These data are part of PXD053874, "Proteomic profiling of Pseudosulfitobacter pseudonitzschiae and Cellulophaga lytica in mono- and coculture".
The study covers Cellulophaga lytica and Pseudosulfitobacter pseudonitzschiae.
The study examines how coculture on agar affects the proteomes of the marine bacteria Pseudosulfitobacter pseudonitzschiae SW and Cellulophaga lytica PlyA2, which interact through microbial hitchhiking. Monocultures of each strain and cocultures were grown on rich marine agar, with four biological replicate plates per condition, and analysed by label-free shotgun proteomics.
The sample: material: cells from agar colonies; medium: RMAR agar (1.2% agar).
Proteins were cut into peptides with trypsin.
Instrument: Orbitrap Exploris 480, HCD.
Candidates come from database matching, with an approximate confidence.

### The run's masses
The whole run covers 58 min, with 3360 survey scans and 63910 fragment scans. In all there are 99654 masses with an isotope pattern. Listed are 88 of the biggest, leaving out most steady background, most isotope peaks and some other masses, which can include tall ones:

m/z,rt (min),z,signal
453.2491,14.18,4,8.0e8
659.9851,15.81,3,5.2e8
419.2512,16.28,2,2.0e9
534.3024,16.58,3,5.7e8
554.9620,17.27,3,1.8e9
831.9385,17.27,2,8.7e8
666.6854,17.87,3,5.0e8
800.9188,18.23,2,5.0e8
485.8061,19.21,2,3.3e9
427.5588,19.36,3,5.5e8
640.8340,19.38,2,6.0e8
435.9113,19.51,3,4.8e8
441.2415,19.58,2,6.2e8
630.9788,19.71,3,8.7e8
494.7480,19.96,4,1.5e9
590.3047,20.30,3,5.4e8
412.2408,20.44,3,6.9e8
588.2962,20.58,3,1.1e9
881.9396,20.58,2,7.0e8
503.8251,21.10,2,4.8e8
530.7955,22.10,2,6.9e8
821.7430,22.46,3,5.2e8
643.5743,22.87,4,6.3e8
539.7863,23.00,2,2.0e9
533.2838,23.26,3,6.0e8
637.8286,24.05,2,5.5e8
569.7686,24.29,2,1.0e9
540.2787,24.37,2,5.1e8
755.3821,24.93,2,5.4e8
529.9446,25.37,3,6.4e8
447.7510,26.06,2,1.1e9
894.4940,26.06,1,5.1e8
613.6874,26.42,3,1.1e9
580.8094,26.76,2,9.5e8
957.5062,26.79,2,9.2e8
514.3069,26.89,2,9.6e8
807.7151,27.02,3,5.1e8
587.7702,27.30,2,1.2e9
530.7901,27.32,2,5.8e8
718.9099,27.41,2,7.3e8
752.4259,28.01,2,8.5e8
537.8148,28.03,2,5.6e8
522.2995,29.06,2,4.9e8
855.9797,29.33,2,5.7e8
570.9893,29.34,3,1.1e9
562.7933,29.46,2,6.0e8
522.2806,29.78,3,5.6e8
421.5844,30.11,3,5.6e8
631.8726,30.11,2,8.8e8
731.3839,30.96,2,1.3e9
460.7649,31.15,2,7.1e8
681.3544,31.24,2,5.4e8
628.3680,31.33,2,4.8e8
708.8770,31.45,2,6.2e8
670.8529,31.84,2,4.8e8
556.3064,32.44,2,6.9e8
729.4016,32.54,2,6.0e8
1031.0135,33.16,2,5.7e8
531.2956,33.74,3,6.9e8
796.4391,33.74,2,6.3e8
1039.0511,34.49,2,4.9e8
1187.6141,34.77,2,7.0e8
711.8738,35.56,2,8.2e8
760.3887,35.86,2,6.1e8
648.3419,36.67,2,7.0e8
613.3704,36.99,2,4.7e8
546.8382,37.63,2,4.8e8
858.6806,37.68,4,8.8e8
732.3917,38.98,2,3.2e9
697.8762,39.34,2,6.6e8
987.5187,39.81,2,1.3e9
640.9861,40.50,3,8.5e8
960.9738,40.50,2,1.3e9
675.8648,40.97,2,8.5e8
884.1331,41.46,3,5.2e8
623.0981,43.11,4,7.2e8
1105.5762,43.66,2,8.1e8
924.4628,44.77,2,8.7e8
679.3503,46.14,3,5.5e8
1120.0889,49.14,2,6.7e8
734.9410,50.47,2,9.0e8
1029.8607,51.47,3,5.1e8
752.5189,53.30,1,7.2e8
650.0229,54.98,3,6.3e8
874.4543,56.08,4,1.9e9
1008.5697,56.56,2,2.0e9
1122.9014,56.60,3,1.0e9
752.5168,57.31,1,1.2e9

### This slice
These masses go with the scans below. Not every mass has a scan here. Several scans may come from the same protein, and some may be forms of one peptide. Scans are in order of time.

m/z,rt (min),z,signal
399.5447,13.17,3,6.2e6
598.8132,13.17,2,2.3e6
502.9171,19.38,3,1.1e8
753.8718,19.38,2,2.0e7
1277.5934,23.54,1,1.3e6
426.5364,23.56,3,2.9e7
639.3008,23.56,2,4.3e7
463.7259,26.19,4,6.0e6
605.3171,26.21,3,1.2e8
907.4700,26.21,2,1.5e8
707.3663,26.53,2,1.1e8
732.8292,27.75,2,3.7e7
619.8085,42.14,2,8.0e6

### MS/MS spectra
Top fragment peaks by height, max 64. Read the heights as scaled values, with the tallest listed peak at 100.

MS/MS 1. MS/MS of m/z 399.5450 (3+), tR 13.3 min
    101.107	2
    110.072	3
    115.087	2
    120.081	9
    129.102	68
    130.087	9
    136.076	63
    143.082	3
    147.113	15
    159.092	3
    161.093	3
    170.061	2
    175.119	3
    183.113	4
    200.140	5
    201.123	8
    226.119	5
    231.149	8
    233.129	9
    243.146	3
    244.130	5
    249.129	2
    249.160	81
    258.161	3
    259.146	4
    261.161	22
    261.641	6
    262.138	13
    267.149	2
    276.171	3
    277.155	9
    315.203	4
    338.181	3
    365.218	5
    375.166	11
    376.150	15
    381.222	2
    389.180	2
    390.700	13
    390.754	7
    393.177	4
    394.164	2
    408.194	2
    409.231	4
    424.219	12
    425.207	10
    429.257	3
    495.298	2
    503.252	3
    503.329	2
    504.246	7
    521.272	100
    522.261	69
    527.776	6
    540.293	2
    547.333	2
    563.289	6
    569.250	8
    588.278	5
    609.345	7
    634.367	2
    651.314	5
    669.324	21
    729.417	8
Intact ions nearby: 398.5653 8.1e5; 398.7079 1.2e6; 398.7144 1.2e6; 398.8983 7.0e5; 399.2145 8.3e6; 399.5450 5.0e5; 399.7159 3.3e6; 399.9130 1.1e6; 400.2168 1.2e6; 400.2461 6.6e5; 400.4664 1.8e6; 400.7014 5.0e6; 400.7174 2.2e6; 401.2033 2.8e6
Ion assignments:
  115.087 a2
  136.076 Imm-Y
  143.082 b2
  175.119 y1
  338.181 y2
  408.194 y3-NH3
  425.207 y3
  503.252 b9-NH3++
  527.776 y8++
  563.289 y9++
  588.278 y4
  609.345 b6
  669.324 y5-H2O
ID: AANRPVYSYR
Est. probability: 98%

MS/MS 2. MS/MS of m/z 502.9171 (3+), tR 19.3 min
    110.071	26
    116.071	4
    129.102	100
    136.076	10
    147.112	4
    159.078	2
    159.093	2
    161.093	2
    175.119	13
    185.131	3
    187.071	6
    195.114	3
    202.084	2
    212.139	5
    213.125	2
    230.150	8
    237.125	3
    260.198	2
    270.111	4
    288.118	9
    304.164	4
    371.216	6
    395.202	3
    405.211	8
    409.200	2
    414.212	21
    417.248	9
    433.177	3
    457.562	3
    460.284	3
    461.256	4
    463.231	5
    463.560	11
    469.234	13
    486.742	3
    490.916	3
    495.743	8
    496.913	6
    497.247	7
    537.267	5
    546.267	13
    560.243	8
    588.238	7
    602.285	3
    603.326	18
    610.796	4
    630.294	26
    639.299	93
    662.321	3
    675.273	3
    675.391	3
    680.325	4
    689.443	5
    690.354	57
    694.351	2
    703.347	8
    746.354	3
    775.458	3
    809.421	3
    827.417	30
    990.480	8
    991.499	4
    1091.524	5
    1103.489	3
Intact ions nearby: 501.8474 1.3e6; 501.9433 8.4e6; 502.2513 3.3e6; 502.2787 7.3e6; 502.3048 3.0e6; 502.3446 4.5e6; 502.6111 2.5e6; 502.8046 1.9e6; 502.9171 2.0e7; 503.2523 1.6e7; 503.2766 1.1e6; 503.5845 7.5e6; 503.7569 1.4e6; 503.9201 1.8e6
Ion assignments:
  110.071 Imm-H
  136.076 Imm-Y
  159.078 internal GE-CO
  159.093 Imm-W
  175.119 y1
  187.071 internal GE
  212.139 b2-H2O
  213.125 b2-NH3
  230.150 b2
  270.111 internal GET-H2O
  288.118 internal GET
  304.164 y2
  405.211 y6-H2O++
  409.200 b7++
  414.212 y6++
  417.248 y3
  469.234 y11+++
  486.742 y7-H2O++
  495.743 y7++
  496.913 precursor-H2O+++
  497.247 precursor-H2O+++ isotope
  537.267 y8-H2O++
  546.267 y8++
  603.326 y4
  630.294 y10-H2O++
  639.299 y10++
  662.321 b6-H2O
  680.325 b6
  690.354 y5
  703.347 y11++
  827.417 y6
  990.480 y7
  1091.524 y8
ID: TKGETYHSWLER
Est. probability: 99%

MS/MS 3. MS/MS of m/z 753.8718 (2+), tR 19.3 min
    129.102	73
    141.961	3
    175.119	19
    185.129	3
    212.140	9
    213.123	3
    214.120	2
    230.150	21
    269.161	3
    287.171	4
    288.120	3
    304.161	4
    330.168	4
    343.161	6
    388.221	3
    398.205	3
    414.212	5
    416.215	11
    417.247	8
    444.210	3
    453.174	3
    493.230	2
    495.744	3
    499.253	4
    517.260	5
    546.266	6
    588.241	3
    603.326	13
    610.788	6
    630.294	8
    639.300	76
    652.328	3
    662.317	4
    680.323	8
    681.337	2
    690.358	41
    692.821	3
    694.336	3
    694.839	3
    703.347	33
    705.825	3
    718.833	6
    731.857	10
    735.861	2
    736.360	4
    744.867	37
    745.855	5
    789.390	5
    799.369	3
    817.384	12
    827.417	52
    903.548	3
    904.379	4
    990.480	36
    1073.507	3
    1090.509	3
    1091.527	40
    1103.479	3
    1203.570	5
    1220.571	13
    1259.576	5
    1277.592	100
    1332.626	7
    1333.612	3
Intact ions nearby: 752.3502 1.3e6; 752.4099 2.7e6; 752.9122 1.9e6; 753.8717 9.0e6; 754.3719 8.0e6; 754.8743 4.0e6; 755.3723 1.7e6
The same neutral mass as scan 2, in a different charge state and at about the same time. Shared peaks include that scan's y6, y6++, y7, y7++, y8, y8++, y10++ and y11++.
Ion assignments:
  175.119 y1
  212.140 b2-H2O
  213.123 b2-NH3
  230.150 b2
  269.161 b3-H2O
  287.171 b3
  288.120 internal GET
  304.161 y2
  388.221 a4
  398.205 b4-H2O
  414.212 y6++
  416.215 b4
  417.247 y3
  495.744 y7++
  499.253 b5-H2O
  517.260 b5
  546.266 y8++
  603.326 y4
  610.788 y9++
  630.294 y10-H2O++
  639.300 y10++
  652.328 a6
  662.317 b6-H2O
  680.323 b6
  690.358 y5
  694.336 y11-H2O++
  694.839 y11-NH3++
  703.347 y11++
  744.867 precursor-H2O++
  789.390 a7
  799.369 b7-H2O
  817.384 b7
  827.417 y6
  990.480 y7
  1091.527 y8
  1203.570 b10
  1220.571 y9
  1259.576 y10-H2O
  1277.592 y10
  1332.626 b11
ID: TKGETYHSWLER
Est. probability: 99%

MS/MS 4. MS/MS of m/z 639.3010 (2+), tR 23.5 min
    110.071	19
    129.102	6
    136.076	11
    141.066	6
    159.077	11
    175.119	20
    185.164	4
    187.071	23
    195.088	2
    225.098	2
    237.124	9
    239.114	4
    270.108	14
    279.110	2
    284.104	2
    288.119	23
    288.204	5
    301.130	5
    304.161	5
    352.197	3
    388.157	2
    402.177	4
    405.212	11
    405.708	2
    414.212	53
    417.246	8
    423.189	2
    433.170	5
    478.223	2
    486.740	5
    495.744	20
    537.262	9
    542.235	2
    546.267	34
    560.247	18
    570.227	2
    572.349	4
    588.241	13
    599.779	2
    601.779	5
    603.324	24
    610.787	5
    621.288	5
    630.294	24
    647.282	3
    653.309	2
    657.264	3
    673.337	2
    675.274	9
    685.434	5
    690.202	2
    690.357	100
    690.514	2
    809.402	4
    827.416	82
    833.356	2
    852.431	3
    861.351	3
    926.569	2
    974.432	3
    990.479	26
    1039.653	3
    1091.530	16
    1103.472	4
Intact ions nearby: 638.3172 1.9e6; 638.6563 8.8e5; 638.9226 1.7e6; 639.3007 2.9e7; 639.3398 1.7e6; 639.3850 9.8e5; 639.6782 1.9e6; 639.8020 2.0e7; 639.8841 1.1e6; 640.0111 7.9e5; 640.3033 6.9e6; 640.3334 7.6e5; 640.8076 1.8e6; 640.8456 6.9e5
Relative to scan 3, the neutral mass is about 229.14 Da lighter. Shared peaks include that scan's y5, y6, y6++, y7, y7++, y8, y8++ and y9++. Moved by the same mass: scan 3's b4 to 187.071 (b2 here), b5 to 288.119 (b3 here), b7 to 588.241 (b5 here), b10 to 974.432 (b8 here), b11 to 1103.472 (b9 here).
Ion assignments:
  110.071 Imm-H
  136.076 Imm-Y
  159.077 a2
  175.119 y1
  187.071 b2
  225.098 internal HS
  270.108 b3-H2O
  288.119 b3
  301.130 internal YH
  304.161 y2
  402.177 internal TYH
  414.212 y6++
  417.246 y3
  433.170 b4-H2O
  486.740 y7-H2O++
  495.744 y7++
  537.262 y8-H2O++
  546.267 y8++
  560.247 a5
  570.227 b5-H2O
  588.241 b5
  601.779 y9-H2O++
  603.324 y4
  610.787 y9++
  630.294 precursor-H2O++
  647.282 a6
  657.264 b6-H2O
  673.337 y5-NH3
  675.274 b6
  690.357 y5
  809.402 y6-H2O
  827.416 y6
  833.356 a7
  861.351 b7
  974.432 b8
  990.479 y7
  1091.530 y8
  1103.472 b9
ID: GETYHSWLER
Est. probability: 99%

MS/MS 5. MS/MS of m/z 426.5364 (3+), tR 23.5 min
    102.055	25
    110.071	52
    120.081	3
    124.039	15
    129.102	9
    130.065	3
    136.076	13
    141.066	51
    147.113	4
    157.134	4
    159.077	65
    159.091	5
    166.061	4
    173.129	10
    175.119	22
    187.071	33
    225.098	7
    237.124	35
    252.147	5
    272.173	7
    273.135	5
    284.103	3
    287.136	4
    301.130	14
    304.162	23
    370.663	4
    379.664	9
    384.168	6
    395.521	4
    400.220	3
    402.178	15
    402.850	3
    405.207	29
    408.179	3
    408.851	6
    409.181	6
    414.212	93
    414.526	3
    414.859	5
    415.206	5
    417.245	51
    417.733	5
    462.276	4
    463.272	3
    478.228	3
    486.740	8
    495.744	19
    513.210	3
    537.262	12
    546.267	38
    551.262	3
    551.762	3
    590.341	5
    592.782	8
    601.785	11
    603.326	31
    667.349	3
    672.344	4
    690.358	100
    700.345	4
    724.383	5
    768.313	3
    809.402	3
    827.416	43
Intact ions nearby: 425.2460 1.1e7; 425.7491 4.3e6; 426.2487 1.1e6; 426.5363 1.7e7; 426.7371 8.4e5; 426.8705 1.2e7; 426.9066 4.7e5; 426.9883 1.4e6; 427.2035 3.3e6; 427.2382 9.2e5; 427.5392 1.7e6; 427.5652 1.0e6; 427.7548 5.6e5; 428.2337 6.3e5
Same neutral mass as scan 4, in a different charge state and at about the same time. Shared peaks include scan 4's y2, y3, y4, y5, y6, y6++, y7++ and y8++.
Ion assignments:
  102.055 Imm-E
  110.071 Imm-H
  136.076 Imm-Y
  159.077 a2
  159.091 Imm-W
  175.119 y1
  187.071 b2
  225.098 internal HS
  273.135 internal YH-CO
  287.136 y2-NH3
  301.130 internal YH
  304.162 y2
  384.168 internal TYH-H2O
  400.220 y3-NH3
  402.178 internal TYH
  405.207 y6-H2O++
  414.212 y6++
  417.245 y3
  486.740 y7-H2O++
  495.744 y7++
  537.262 y8-H2O++
  546.267 y8++
  601.785 y9-H2O++
  603.326 y4
  672.344 y5-H2O
  690.358 y5
  809.402 y6-H2O
  827.416 y6
ID: GETYHSWLER
Est. probability: 99%

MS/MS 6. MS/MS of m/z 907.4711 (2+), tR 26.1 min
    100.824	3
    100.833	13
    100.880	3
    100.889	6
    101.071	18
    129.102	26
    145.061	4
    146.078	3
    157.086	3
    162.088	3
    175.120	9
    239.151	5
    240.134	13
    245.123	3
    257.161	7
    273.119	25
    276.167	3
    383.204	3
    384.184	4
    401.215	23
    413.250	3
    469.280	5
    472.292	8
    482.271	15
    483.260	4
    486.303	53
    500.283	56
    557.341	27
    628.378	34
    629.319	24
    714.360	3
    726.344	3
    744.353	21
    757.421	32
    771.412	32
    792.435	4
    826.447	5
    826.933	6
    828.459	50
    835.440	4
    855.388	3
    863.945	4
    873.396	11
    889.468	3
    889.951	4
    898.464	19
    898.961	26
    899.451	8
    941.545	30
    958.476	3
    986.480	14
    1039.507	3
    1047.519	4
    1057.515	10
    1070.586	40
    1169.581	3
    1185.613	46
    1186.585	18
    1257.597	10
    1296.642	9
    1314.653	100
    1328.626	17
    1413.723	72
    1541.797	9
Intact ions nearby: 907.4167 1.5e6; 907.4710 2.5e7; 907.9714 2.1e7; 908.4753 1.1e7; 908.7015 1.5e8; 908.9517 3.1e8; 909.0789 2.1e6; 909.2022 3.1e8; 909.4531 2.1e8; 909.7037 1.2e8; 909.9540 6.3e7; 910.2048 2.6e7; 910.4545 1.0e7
Ion assignments:
  101.071 Imm-Q
  145.061 b2
  175.120 y1
  240.134 internal AAP
  245.123 a3
  257.161 internal QK
  273.119 b3
  276.167 y2
  383.204 b4-H2O
  384.184 b4-NH3
  401.215 b4
  413.250 internal GQKV
  469.280 y4-NH3
  482.271 b5-H2O
  483.260 b5-NH3
  486.303 y4
  500.283 b5
  557.341 y5
  628.378 y6
  726.344 b7-H2O
  744.353 b7
  757.421 y7
  771.412 y14++
  826.933 y15-NH3++
  828.459 y8
  835.440 y15++
  855.388 b8-H2O
  863.945 y16++
  873.396 b8
  898.464 precursor-H2O++
  898.961 precursor-NH3++
  941.545 y9
  986.480 b9
  1039.507 b10-H2O
  1057.515 b10
  1070.586 y10
  1185.613 y11
  1257.597 b12
  1296.642 y12-H2O
  1314.653 y12
  1328.626 b13
  1413.723 y13
ID: SGQKVEDELAEAAPLTR
Est. probability: 99%

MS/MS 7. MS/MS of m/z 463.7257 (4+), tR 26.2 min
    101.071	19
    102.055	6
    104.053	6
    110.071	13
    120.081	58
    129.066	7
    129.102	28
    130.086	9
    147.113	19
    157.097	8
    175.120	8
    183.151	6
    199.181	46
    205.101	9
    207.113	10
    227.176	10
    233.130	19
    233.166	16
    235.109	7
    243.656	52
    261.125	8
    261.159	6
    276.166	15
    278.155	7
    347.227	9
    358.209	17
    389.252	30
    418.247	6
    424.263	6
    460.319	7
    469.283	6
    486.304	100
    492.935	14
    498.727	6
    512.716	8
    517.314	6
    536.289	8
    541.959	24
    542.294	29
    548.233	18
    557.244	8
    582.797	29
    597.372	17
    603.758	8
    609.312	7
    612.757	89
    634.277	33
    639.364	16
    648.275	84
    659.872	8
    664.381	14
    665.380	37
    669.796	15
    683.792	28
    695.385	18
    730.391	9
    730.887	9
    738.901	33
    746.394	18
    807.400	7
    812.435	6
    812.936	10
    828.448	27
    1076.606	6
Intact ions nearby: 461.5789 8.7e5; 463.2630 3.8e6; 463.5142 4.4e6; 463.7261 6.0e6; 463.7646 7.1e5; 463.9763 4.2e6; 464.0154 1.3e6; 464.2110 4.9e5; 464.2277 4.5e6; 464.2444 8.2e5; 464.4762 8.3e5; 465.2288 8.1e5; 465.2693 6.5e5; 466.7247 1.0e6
Against scan 6, this peptide measures about 37.95 Da heavier. The peaks in common include scan 6's y1, y2 and y4.
Ion assignments:
  101.071 Imm-Q
  102.055 Imm-E
  175.120 y1
  243.656 y4++
  276.166 y2
  389.252 y3
  486.304 y4
  512.716 b9++
  548.233 b10++
  612.757 b11++
  648.275 b12++
  683.792 b13++
ID: SGQKVEDELAEAAPLTR plus a calcium ion in place of two protons (+37.947 Da), site not determined
Est. probability: 90%

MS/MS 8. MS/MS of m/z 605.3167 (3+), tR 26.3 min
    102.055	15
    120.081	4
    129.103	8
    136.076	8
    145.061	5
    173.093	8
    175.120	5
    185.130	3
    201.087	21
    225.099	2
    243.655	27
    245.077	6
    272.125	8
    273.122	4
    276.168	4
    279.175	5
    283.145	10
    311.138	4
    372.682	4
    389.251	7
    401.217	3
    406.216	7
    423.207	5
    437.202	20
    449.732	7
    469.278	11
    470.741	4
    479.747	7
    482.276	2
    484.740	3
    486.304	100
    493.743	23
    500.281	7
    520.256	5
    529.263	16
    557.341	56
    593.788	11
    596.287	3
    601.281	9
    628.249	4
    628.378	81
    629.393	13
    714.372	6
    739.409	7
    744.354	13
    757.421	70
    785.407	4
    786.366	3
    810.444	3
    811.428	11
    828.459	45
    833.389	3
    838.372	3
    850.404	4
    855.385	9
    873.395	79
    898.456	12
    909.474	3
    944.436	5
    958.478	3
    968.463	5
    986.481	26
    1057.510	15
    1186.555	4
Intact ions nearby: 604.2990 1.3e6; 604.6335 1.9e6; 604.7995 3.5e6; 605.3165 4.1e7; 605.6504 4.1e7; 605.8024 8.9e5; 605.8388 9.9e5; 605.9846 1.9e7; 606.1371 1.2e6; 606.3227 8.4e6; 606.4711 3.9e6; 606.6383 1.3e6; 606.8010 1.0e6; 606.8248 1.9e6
Same neutral mass as scan 6, at another charge and at about the same time. Recurring here: scan 6's b10, y1, y2, y4, y5, y6, y7 and y8.
Ion assignments:
  102.055 Imm-E
  145.061 b2
  173.093 internal AE-CO
  175.120 y1
  185.130 internal LA
  201.087 internal AE
  243.655 y4++
  245.077 internal ED
  272.125 internal AEA
  273.122 b3
  276.168 y2
  279.175 y5++
  372.682 b7++
  389.251 y3
  401.217 b4
  406.216 y8-NH3++
  437.202 b8++
  469.278 y4-NH3
  482.276 b5-H2O
  484.740 b9-H2O++
  486.304 y4
  493.743 b9++
  500.281 b5
  520.256 b10-H2O++
  529.263 b10++
  557.341 y5
  593.788 b11++
  628.378 y6
  739.409 y7-H2O
  744.354 b7
  757.421 y7
  810.444 y8-H2O
  811.428 y8-NH3
  828.459 y8
  855.385 b8-H2O
  873.395 b8
  968.463 b9-H2O
  986.481 b9
  1057.510 b10
  1186.555 b11
ID: SGQKVEDELAEAAPLTR
Est. probability: 99%

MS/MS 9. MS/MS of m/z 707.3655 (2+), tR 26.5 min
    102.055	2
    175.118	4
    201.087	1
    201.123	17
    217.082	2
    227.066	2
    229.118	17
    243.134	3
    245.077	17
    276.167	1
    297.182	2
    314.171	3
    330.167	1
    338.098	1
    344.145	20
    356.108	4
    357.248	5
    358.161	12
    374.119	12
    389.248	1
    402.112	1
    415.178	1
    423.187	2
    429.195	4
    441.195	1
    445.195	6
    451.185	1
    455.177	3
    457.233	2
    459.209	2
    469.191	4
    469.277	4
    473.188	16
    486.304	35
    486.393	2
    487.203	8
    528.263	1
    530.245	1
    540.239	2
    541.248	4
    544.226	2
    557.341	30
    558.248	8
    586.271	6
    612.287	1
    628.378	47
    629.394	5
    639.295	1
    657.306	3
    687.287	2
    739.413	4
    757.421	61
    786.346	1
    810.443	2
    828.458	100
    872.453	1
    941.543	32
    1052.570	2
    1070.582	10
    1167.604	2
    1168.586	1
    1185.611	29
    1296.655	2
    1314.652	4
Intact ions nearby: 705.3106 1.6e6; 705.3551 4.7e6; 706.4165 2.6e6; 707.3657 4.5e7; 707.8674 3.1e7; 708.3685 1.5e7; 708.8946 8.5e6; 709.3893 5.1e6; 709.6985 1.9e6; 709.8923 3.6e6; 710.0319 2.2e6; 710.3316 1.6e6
Compared with scan 6, this peptide measures about 400.21 Da lighter. Shared peaks include that scan's y5, y6, y7, y8, y9, y10, y11 and y12. Shifted by that mass: scan 6's b7 to 344.145 (b3 here), b8 to 473.188 (b4 here), b9 to 586.271 (b5 here), b10 to 657.306 (b6 here).
Ion assignments:
  102.055 Imm-E
  175.118 y1
  201.087 internal AE
  201.123 a2
  217.082 internal ED-CO
  227.066 internal ED-H2O
  229.118 b2
  243.134 internal EL
  245.077 internal ED
  276.167 y2
  314.171 internal ELA
  344.145 b3
  356.108 internal EDE-H2O
  358.161 internal DEL
  374.119 internal EDE
  389.248 y3
  429.195 internal DELA
  445.195 a4
  455.177 b4-H2O
  469.277 y4-NH3
  473.188 b4
  486.304 y4
  487.203 internal EDEL
  557.341 y5
  586.271 b5
  628.378 y6
  639.295 b6-H2O
  657.306 b6
  739.413 y7-H2O
  757.421 y7
  786.346 b7
  810.443 y8-H2O
  828.458 y8
  941.543 y9
  1052.570 y10-H2O
  1070.582 y10
  1167.604 y11-H2O
  1168.586 y11-NH3
  1185.611 y11
  1314.652 y12
ID: VEDELAEAAPLTR
Est. probability: 99%

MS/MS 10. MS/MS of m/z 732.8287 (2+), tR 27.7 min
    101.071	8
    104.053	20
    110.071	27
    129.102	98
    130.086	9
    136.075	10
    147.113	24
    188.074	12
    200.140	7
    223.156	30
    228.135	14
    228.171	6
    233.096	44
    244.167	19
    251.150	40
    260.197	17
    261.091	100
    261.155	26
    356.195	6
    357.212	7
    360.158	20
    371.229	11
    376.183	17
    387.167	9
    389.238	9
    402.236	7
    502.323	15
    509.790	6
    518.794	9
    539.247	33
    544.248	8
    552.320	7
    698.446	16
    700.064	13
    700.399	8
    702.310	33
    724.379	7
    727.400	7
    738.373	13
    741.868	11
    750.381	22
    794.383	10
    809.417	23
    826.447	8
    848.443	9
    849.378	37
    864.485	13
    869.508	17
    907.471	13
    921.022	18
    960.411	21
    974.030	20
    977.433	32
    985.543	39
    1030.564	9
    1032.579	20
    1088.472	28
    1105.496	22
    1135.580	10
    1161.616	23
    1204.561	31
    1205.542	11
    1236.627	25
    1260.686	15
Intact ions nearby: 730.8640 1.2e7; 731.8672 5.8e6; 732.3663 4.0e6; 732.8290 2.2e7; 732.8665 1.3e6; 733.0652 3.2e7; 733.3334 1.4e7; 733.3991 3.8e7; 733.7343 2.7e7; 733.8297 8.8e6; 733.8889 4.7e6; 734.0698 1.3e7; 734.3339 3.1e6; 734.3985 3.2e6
Ion assignments:
  101.071 Imm-Q
  104.053 Imm-M
  129.102 y1-H2O
  130.086 y1-NH3
  136.075 Imm-Y
  147.113 y1
  200.140 internal VQ-CO
  228.135 internal VQ
  233.096 a2
  261.091 b2
  261.155 y2
  356.195 internal VQQ
  360.158 b3
  376.183 y3
  539.247 y4
  544.248 y8-H2O++
  702.310 y5
  849.378 y6
  960.411 y7-NH3
  977.433 y7
  1088.472 y8-NH3
  1105.496 y8
  1204.561 y9
ID: MEVQQFYYDNK
Est. probability: 99%
Probable second peptide in the scan: HLTSIGEAKVEYGNPVIEIK (3+), giving b2 251.150, y2 260.197, y3 389.238, y4 502.323, y6 698.446, b7 738.373, b8 809.417, y8 869.508, y9 1032.579, y10 1161.616, y11 1260.686

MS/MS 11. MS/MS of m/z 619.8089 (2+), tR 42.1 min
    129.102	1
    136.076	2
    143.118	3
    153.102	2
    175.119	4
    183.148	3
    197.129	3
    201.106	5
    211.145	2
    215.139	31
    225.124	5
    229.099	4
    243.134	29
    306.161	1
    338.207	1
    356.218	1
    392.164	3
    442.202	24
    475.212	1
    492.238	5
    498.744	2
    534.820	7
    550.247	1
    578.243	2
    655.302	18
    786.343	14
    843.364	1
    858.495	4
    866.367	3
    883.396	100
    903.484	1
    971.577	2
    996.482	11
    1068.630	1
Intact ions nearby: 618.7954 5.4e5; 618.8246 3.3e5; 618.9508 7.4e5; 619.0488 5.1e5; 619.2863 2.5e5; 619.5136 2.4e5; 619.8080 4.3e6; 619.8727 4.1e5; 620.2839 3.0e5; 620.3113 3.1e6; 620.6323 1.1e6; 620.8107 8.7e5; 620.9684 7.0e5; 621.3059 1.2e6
Ion assignments:
  136.076 Imm-Y
  175.119 y1
  183.148 internal IP-CO
  201.106 internal PM-CO
  211.145 internal IP
  215.139 a2
  225.124 b2-H2O
  229.099 internal PM
  243.134 b2
  306.161 y2
  338.207 b3-H2O
  356.218 b3
  392.164 internal PMY
  442.202 y6++
  475.212 y3-NH3
  492.238 y3
  498.744 y7++
  578.243 internal PMYW
  655.302 y4
  786.343 y5
  866.367 y6-NH3
  883.396 y6
  996.482 y7
ID: EIIPMYWMR
Est. probability: 99%

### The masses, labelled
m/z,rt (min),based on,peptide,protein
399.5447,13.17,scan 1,AANRPVYSYR,cytochrome-c oxidase (F0RE97)
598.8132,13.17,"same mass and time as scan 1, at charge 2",AANRPVYSYR,cytochrome-c oxidase (F0RE97)
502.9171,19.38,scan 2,TKGETYHSWLER,cytochrome-c oxidase (F0RE97)
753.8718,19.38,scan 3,TKGETYHSWLER,cytochrome-c oxidase (F0RE97)
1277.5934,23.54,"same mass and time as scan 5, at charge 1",GETYHSWLER,cytochrome-c oxidase (F0RE97)
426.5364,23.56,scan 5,GETYHSWLER,cytochrome-c oxidase (F0RE97)
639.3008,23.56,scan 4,GETYHSWLER,cytochrome-c oxidase (F0RE97)
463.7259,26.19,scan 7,"SGQKVEDELAEAAPLTR, carrying a calcium ion in place of two protons (+37.947 Da) at an undetermined site",cytochrome-c oxidase (F0RE97)
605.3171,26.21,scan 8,SGQKVEDELAEAAPLTR,cytochrome-c oxidase (F0RE97)
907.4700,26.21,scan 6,SGQKVEDELAEAAPLTR,cytochrome-c oxidase (F0RE97)
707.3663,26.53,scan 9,VEDELAEAAPLTR,cytochrome-c oxidase (F0RE97)
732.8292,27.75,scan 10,MEVQQFYYDNK,cytochrome-c oxidase (F0RE97)
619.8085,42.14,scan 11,EIIPMYWMR,cytochrome-c oxidase (F0RE97)

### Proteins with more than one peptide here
- Scans 1, 2, 3, 4, 5, 6, 7, 8, 9, 10 and 11: 7 peptides of cytochrome-c oxidase (Celly_2050, F0RE97). These scans cover residues 1-11, 228-237, 428-436, 460-476 and 482-493 of its 732 residues.